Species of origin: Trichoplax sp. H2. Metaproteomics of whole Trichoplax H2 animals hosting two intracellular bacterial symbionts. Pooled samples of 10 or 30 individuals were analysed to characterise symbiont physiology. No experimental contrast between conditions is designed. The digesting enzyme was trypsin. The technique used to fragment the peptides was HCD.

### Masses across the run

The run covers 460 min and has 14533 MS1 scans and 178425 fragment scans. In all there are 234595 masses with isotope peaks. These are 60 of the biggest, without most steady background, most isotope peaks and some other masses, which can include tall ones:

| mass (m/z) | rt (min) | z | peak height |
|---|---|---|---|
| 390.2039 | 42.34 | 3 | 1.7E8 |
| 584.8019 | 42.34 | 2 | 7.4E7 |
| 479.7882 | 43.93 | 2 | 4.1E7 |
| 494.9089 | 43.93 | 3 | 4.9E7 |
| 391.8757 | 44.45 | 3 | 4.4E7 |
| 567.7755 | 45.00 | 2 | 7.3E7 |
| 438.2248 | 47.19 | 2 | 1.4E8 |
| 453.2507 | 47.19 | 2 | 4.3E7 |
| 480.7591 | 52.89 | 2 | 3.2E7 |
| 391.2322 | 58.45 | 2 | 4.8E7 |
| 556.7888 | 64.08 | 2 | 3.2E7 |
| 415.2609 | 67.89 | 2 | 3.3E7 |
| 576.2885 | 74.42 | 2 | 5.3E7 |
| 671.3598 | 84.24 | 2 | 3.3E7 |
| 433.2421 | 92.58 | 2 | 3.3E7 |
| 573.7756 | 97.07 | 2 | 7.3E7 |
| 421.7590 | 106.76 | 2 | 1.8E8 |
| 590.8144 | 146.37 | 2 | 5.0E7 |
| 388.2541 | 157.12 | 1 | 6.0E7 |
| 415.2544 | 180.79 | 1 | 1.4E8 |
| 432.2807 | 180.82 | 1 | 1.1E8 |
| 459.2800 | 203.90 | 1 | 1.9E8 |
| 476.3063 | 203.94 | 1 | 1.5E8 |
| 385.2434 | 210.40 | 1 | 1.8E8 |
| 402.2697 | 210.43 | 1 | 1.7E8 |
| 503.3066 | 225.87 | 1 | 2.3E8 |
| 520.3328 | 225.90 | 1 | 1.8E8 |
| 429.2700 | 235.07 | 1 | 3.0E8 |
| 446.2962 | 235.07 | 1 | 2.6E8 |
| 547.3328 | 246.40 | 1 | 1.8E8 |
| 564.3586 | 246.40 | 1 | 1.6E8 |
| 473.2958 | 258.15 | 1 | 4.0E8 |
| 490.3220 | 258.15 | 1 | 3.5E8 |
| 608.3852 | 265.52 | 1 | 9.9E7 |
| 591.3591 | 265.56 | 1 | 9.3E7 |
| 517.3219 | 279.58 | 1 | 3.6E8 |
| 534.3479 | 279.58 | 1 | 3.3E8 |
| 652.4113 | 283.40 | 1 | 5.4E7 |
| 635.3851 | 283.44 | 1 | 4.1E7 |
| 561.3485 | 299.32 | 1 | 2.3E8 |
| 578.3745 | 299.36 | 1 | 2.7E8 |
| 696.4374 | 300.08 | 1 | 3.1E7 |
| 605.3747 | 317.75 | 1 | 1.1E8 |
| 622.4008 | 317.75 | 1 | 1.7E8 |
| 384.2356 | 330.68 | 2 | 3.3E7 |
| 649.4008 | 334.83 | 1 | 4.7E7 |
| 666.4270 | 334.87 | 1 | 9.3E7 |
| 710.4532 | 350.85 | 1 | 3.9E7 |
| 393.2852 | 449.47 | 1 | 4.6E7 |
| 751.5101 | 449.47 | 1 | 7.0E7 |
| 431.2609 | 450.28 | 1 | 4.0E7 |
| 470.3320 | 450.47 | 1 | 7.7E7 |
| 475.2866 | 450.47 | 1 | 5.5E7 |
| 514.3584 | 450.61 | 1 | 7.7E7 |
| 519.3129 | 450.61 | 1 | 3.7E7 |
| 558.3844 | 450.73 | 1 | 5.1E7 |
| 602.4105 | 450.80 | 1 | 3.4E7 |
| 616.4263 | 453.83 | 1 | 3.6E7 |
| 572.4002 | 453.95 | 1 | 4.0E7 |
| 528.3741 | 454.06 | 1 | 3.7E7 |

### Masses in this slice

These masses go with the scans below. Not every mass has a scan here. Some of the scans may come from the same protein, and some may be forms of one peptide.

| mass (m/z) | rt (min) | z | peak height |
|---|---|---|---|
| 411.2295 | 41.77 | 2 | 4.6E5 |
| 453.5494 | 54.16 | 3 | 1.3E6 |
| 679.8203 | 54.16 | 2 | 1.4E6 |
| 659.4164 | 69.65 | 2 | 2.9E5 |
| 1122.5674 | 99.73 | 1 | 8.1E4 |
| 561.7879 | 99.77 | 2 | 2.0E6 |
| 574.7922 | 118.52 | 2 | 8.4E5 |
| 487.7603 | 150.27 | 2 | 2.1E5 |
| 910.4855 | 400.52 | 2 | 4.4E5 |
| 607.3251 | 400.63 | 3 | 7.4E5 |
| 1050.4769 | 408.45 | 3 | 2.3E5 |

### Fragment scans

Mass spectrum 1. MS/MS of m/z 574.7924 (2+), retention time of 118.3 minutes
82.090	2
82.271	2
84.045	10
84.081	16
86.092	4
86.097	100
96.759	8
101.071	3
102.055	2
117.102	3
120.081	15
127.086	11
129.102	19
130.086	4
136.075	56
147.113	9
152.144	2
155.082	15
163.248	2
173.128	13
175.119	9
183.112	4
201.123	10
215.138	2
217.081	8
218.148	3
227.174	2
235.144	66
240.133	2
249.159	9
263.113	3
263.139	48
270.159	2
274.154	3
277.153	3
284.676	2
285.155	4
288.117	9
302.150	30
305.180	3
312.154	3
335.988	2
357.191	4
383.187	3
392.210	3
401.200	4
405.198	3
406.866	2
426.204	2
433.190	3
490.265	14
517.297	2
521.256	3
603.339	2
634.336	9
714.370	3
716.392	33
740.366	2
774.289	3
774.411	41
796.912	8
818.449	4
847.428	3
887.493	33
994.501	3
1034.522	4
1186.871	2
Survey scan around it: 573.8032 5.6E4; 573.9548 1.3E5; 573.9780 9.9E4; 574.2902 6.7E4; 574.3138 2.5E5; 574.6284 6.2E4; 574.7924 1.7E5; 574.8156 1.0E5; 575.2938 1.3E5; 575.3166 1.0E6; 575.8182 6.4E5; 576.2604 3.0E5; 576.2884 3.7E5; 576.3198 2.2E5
Best candidate: GPFMPSSAVQK (90%)
From: FERM domain-containing protein (TRIADDRAFT_29123, B3S533, Trichoplax adhaerens)
Annotation: 84.045: Imm-Q-NH3, 84.081: Imm-K-NH3, 101.071: Imm-Q, 120.081: Imm-F, 127.086: a2, 129.102: y1-H2O, 130.086: y1-NH3, 147.113: y1, 155.082: b2, 274.154: a3, 302.150: b3, 405.198: a4, 433.190: b4, 716.392: y7, 847.428: y8, 994.501: y9

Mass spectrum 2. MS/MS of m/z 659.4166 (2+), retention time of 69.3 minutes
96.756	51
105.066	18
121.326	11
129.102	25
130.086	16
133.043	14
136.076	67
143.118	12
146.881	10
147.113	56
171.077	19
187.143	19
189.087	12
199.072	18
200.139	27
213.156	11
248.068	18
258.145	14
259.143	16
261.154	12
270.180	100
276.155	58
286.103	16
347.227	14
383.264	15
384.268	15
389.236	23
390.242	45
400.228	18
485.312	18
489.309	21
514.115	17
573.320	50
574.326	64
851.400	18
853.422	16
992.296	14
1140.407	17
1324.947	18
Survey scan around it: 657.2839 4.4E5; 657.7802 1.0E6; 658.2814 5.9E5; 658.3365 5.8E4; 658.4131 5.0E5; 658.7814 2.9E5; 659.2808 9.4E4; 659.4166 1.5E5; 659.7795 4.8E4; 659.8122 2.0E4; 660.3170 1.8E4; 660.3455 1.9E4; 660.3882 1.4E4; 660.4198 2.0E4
Best candidate: none found

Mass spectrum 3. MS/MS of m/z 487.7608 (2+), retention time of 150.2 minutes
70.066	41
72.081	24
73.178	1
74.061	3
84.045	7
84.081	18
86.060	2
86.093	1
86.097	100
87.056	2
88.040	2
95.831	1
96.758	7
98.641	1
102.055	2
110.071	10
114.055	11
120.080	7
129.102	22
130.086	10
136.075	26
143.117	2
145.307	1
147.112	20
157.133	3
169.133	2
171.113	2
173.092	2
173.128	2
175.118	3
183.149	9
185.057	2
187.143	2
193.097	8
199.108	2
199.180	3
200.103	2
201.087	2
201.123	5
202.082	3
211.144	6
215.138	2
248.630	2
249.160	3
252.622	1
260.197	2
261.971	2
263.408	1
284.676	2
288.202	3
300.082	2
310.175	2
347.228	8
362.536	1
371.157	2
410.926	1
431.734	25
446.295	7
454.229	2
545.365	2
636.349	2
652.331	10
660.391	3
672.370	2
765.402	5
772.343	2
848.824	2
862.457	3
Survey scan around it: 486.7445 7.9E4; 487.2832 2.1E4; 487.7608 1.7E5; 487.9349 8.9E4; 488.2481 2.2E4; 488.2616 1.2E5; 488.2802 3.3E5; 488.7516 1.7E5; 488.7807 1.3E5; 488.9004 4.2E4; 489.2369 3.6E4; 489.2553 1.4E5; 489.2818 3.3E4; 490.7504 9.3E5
Best candidate: (+42.01)-ASNDVVSIK (99%)
From: Ring box protein 1 (TRIADDRAFT_50330, B3RWG1, Trichoplax adhaerens)
Annotation: 72.081: Imm-V, 84.081: Imm-K-NH3, 86.060: a1, 86.097: Imm-L/I, 87.056: Imm-N, 88.040: Imm-D, 114.055: b1, 129.102: y1-H2O, 130.086: y1-NH3, 147.112: y1, 173.092: a2, 173.128: internal-SI-CO, 201.087: b2, 201.123: internal-SI, 202.082: internal-SN, 215.138: y4-NH3 2+, 260.197: y2, 347.228: y3, 446.295: y4, 545.365: y5, 660.391: y6

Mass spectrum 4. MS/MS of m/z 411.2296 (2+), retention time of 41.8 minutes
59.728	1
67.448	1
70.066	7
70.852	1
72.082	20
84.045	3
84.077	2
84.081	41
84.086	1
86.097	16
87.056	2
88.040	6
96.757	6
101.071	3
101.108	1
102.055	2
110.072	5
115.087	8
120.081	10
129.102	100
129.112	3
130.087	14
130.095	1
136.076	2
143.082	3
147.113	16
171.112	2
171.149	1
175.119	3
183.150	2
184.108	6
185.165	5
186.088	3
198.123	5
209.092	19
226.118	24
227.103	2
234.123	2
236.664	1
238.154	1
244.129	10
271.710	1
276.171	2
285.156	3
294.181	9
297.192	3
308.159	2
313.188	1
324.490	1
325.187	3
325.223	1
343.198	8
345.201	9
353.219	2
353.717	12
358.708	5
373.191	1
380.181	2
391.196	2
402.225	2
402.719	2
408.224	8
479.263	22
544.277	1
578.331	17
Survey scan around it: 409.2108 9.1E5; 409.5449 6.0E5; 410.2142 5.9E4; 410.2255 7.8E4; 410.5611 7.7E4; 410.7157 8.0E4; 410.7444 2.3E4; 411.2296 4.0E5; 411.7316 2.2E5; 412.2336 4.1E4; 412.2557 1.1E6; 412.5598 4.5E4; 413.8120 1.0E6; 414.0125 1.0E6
Best candidate: DKVANFK (99%)
From: FERM domain-containing protein (TRIADDRAFT_29123, B3S533, Trichoplax adhaerens)
Annotation: 72.082: Imm-V, 84.081: Imm-K-NH3, 87.056: Imm-N, 88.040: a1, 101.108: Imm-K, 120.081: Imm-F, 129.102: y1-H2O, 130.087: y1-NH3, 147.113: y1, 171.112: internal-VA, 186.088: internal-AN, 226.118: b2-H2O, 227.103: b2-NH3, 244.129: b2, 276.171: y2-H2O, 285.156: internal-VAN, 294.181: y2, 325.187: b3-H2O, 343.198: b3, 345.201: y6-NH3 2+, 353.717: y6 2+, 391.196: y3-NH3, 402.225: p-H2O 2+, 402.719: p-NH3 2+, 408.224: y3, 479.263: y4, 578.331: y5

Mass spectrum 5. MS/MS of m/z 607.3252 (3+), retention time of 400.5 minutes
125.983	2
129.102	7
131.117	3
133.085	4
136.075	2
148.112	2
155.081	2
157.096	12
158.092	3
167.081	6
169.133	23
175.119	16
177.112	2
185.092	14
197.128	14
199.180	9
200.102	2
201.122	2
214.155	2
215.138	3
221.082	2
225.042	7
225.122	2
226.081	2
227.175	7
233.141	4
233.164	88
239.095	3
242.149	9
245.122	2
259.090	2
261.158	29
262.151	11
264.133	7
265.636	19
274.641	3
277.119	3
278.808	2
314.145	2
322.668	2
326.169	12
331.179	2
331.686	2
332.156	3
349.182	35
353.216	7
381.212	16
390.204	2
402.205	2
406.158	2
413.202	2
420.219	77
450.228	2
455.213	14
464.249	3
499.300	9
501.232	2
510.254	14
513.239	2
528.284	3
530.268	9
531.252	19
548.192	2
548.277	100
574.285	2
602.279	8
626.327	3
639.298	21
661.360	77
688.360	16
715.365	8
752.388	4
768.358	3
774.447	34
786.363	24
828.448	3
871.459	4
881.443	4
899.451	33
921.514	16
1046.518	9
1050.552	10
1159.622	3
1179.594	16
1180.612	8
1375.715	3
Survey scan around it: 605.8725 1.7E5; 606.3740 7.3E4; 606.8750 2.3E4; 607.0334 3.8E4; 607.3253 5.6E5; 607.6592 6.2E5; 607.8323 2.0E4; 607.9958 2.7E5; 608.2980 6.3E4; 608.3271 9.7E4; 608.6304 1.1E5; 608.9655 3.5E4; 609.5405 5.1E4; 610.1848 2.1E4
Best candidate: IFPSPVEEFLLQASSR (99%)
From: FERM domain-containing protein (TRIADDRAFT_29123, B3S533, Trichoplax adhaerens)
Annotation: 157.096: internal-PS-CO, 158.092: y1-NH3, 167.081: internal-PS-H2O, 169.133: internal-PV-CO, 175.119: y1, 185.092: internal-PS, 197.128: internal-PV, 199.180: internal-LL-CO, 200.102: internal-QA, 214.155: internal-LQ-CO, 227.175: internal-LL, 233.164: a2, 242.149: internal-LQ, 245.122: y2-NH3, 259.090: internal-EE, 261.158: b2, 262.151: y2, 265.636: y5-H2O 2+, 274.641: y5 2+, 277.119: internal-EF, 322.668: y6-NH3 2+, 326.169: internal-PVE, 331.179: y6 2+, 332.156: y3-NH3, 349.182: y3, 381.212: internal-PSPV, 390.204: internal-EFL, 402.205: y4-H2O, 406.158: internal-EEF, 413.202: internal-SPVE, 420.219: y4, 455.213: internal-PVEE, 510.254: internal-PSPVE, 530.268: y5-H2O, 531.252: y5-NH3, 548.277: y5, 602.279: internal-PVEEF, 639.298: internal-PSPVEE, 661.360: y6, 688.360: y12 2+, 715.365: internal-PVEEFL, 752.388: b7-H2O, 774.447: y7, 871.459: a8, 881.443: b8-H2O, 899.451: b8, 921.514: y8, 1046.518: b9, 1050.552: y9, 1179.594: y10, 1375.715: y12

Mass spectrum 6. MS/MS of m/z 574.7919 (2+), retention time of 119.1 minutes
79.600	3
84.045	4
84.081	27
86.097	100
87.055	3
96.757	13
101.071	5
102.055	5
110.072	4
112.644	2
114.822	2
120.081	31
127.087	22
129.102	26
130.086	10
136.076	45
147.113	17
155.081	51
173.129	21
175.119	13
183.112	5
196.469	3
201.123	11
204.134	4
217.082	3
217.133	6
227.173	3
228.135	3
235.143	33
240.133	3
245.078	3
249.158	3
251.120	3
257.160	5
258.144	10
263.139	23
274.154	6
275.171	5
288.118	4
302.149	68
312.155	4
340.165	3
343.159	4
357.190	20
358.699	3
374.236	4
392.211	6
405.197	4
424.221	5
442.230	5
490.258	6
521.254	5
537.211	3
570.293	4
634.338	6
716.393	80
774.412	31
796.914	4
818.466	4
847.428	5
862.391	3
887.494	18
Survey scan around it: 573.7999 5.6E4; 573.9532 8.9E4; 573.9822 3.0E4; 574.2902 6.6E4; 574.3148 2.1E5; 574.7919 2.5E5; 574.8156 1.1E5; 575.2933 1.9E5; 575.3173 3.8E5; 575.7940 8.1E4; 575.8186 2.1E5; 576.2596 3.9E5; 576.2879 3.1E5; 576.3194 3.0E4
The same precursor as scan 1. The peaks in common include scan 1's b2, b3, y1, y7 and y8.
Best candidate: GPFMPSSAVQK (99%)
From: FERM domain-containing protein (TRIADDRAFT_29123, B3S533, Trichoplax adhaerens)
Annotation: 84.045: Imm-Q-NH3, 84.081: Imm-K-NH3, 101.071: Imm-Q, 120.081: Imm-F, 127.087: a2, 129.102: y1-H2O, 130.086: y1-NH3, 147.113: y1, 155.081: b2, 257.160: y2-H2O, 258.144: y2-NH3, 274.154: a3, 275.171: y2, 302.149: b3, 343.159: internal-PSSA, 358.699: y7 2+, 374.236: y3, 424.221: y8 2+, 442.230: internal-PSSAV, 716.393: y7, 847.428: y8

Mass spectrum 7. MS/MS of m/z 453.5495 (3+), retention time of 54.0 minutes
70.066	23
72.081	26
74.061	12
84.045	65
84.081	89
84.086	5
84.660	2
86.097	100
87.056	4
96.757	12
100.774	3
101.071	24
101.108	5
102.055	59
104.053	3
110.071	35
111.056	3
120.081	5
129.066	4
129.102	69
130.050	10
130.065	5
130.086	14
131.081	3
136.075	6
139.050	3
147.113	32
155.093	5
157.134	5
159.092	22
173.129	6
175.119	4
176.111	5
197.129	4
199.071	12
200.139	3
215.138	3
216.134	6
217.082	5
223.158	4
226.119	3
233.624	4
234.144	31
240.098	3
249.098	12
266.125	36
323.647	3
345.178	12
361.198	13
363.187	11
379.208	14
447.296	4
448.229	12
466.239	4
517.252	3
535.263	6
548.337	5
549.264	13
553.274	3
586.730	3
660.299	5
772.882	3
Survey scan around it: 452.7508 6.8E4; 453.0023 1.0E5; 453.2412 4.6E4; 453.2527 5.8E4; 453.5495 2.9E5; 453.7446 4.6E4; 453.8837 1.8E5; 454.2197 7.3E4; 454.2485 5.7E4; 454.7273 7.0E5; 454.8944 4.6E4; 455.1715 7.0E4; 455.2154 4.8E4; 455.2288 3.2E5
Best candidate: HQLSSEQWESK (99%)
From: FERM domain-containing protein (TRIADDRAFT_29123, B3S533, Trichoplax adhaerens)
Annotation: 74.061: y1 2+, 84.045: Imm-E-H2O, 84.081: Imm-K-NH3, 86.097: Imm-L/I, 101.071: Imm-Q, 101.108: Imm-K, 102.055: Imm-E, 110.071: Imm-H, 129.102: y1-H2O, 130.086: y1-NH3, 147.113: y1, 159.092: Imm-W, 199.071: internal-SE-H2O, 216.134: y2-H2O, 217.082: internal-SE, 233.624: b4 2+, 234.144: y2, 249.098: b2-NH3, 266.125: b2, 345.178: y3-H2O, 361.198: b3-H2O, 363.187: y3, 379.208: b3, 448.229: b4-H2O, 466.239: b4, 535.263: b5-H2O, 549.264: y4, 553.274: b5, 660.299: y5-NH3

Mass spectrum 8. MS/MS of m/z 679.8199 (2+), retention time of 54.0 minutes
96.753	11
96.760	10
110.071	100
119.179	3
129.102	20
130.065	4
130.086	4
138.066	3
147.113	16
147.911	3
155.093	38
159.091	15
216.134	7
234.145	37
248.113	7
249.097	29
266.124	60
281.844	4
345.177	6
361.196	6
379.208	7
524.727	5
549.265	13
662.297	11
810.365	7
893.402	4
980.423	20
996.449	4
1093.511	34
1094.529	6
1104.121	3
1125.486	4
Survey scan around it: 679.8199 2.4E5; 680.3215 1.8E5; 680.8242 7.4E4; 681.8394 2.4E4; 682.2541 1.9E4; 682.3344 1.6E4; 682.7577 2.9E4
Same neutral mass as scan 7, in a different charge state and at about the same time. The peaks in common include scan 7's b2, b3, y1, y2 and y4.
Best candidate: HQLSSEQWESK (99%)
From: FERM domain-containing protein (TRIADDRAFT_29123, B3S533, Trichoplax adhaerens)
Annotation: 110.071: Imm-H, 129.102: y1-H2O, 130.086: y1-NH3, 147.113: y1, 159.091: Imm-W, 216.134: y2-H2O, 234.145: y2, 248.113: b2-H2O, 249.097: b2-NH3, 266.124: b2, 345.177: y3-H2O, 361.196: b3-H2O, 379.208: b3, 549.265: y4, 810.365: b7, 893.402: y7, 980.423: y8, 996.449: b8, 1093.511: y9, 1125.486: b9

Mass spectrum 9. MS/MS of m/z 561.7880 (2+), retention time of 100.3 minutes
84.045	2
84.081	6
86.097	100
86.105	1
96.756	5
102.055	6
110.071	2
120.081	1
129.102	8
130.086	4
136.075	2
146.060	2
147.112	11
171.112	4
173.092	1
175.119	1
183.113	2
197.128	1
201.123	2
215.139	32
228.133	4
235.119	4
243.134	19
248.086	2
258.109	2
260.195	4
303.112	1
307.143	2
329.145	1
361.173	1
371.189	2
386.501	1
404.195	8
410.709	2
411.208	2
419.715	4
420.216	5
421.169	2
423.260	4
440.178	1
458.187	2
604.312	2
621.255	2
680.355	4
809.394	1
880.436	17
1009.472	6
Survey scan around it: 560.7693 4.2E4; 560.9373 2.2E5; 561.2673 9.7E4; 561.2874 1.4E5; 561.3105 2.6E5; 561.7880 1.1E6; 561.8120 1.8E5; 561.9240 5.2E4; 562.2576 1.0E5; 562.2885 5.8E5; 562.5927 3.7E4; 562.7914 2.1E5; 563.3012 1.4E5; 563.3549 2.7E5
Best candidate: IEAEQEYLK (99%)
From: FERM domain-containing protein (TRIADDRAFT_29123, B3S533, Trichoplax adhaerens)
Annotation: 84.045: Imm-E-H2O, 84.081: Imm-K-NH3, 86.097: Imm-L/I, 102.055: Imm-E, 129.102: y1-H2O, 130.086: y1-NH3, 136.075: Imm-Y, 147.112: y1, 215.139: a2, 243.134: b2, 258.109: internal-EQ, 260.195: y2, 329.145: internal-AEQ, 421.169: internal-QEY, 423.260: y3, 458.187: internal-EAEQ, 680.355: y5, 809.394: y6, 880.436: y7, 1009.472: y8

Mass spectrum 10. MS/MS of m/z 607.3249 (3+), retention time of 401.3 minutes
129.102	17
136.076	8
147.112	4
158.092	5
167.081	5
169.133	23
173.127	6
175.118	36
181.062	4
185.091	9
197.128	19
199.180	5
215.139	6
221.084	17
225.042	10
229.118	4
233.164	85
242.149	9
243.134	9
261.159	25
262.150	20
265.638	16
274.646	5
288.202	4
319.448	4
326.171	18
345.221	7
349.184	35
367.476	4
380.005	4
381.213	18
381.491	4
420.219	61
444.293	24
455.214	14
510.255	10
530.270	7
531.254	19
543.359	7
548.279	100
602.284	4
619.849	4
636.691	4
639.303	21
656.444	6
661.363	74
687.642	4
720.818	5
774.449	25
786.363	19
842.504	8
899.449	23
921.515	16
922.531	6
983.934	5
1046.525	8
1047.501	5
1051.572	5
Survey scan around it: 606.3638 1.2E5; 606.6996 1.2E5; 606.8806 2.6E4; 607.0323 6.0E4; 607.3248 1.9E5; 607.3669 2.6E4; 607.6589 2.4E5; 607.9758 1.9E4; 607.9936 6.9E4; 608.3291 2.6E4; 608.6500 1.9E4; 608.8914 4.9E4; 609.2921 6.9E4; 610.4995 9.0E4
The same precursor as scan 5. The peaks in common include scan 5's y2, y3, y4, y5, y5 2+, y6, y7 and y8.
Best candidate: IFPSPVEEFLLQASSR (99%)
From: FERM domain-containing protein (TRIADDRAFT_29123, B3S533, Trichoplax adhaerens)
Annotation: 158.092: y1-NH3, 167.081: internal-PS-H2O, 169.133: internal-PV-CO, 175.118: y1, 185.091: internal-PS, 197.128: internal-PV, 229.118: internal-VE, 233.164: a2, 242.149: internal-LQ, 261.159: b2, 262.150: y2, 265.638: y5-H2O 2+, 274.646: y5 2+, 326.171: internal-PVE, 349.184: y3, 381.213: internal-PSPV, 420.219: y4, 455.214: internal-PVEE, 510.255: internal-PSPVE, 530.270: y5-H2O, 531.254: y5-NH3, 548.279: y5, 602.284: internal-PVEEF, 639.303: internal-PSPVEE, 661.363: y6, 774.449: y7, 899.449: b8, 921.515: y8, 1046.525: b9

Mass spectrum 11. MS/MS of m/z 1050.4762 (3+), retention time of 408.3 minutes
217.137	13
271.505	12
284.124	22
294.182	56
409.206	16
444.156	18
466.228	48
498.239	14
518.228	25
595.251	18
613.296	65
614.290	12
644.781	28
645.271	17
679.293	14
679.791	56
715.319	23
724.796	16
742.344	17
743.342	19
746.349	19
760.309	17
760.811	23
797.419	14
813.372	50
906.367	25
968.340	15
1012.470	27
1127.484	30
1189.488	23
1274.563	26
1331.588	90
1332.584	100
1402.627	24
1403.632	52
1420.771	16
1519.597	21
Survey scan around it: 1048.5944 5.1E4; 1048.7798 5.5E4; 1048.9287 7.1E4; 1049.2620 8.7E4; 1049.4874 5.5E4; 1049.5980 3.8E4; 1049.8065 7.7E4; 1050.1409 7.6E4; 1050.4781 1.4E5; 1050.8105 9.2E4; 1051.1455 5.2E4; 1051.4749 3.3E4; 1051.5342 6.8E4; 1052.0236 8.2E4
Best candidate: IMSGELDC(+57.02)PADVC(+57.02)ALLAGFDAQAEFGDFK picked at isotope +2 (99%)
From: FERM domain-containing protein (TRIADDRAFT_29123, B3S533, Trichoplax adhaerens)
Annotation: 217.137: a2, 284.124: internal-PAD, 294.182: y2, 409.206: y3, 444.156: internal-DC(+57.02)PA, 466.228: y4, 518.228: b5, 613.296: y5, 742.344: y6, 743.342: y6 13C, 746.349: b7, 813.372: y7, 906.367: b8, 1012.470: y9, 1127.484: y10, 1189.488: b11, 1274.563: y11, 1331.588: y12, 1332.584: y12 13C, 1402.627: y13, 1403.632: y13 13C, 1519.597: b14

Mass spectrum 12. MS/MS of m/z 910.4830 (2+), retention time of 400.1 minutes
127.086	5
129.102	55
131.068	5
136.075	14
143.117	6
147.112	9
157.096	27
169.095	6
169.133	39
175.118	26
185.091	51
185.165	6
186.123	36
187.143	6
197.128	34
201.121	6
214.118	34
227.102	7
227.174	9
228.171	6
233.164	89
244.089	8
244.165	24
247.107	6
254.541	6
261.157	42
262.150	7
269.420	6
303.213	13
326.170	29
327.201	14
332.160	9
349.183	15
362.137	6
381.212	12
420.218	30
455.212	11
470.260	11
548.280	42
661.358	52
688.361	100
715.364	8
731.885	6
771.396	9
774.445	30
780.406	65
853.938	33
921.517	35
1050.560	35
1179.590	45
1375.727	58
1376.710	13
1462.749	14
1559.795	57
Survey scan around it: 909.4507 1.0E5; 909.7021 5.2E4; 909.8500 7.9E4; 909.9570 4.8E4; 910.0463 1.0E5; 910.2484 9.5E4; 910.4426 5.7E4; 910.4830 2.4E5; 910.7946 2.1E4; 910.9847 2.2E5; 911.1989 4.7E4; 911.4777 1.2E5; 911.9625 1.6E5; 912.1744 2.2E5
The same neutral mass as scan 10, in a different charge state. The peaks in common include that scan's y1, y2, y3, y4, y5, y6, y7 and y8.
Best candidate: IFPSPVEEFLLQASSR (99%)
From: FERM domain-containing protein (TRIADDRAFT_29123, B3S533, Trichoplax adhaerens)
Annotation: 157.096: internal-PS-CO, 169.133: internal-PV-CO, 175.118: y1, 185.091: internal-PS, 197.128: internal-PV, 227.174: internal-LL, 233.164: a2, 261.157: b2, 262.150: y2, 326.170: internal-PVE, 332.160: y3-NH3, 349.183: y3, 381.212: internal-PSPV, 420.218: y4, 455.212: internal-PVEE, 548.280: y5, 661.358: y6, 688.361: y12 2+, 715.364: internal-PVEEFL, 731.885: y13 2+, 771.396: y14-H2O 2+, 774.445: y7, 780.406: y14 2+, 853.938: y15 2+, 921.517: y8, 1050.560: y9, 1179.590: y10, 1375.727: y12, 1462.749: y13, 1559.795: y14

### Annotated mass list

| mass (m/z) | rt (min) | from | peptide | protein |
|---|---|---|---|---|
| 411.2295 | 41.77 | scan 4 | DKVANFK | FERM domain-containing protein (B3S533) |
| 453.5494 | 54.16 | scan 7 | HQLSSEQWESK | FERM domain-containing protein (B3S533) |
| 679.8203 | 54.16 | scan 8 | HQLSSEQWESK | FERM domain-containing protein (B3S533) |
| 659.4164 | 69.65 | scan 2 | unlabelled | - |
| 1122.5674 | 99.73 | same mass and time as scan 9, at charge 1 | IEAEQEYLK | FERM domain-containing protein (B3S533) |
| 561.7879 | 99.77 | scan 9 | IEAEQEYLK | FERM domain-containing protein (B3S533) |
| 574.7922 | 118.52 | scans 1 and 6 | GPFMPSSAVQK | FERM domain-containing protein (B3S533) |
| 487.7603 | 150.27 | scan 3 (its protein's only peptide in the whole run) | (+42.01)-ASNDVVSIK | Ring box protein 1 (B3RWG1) (rests on one peptide) |
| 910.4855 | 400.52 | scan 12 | IFPSPVEEFLLQASSR | FERM domain-containing protein (B3S533) |
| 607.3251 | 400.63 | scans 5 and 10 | IFPSPVEEFLLQASSR | FERM domain-containing protein (B3S533) |
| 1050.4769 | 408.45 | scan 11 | IMSGELDC(+57.02)PADVC(+57.02)ALLAGFDAQAEFGDFK picked at isotope +2 | FERM domain-containing protein (B3S533) |

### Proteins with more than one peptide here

- Scans 1, 4, 5, 6, 7, 8, 9, 10, 11 and 12: 6 peptides of FERM domain-containing protein (TRIADDRAFT_29123, B3S533, Trichoplax adhaerens). These scans cover residues 51-57, 62-77, 88-116, 129-150 and 164-172 of its 235 residues.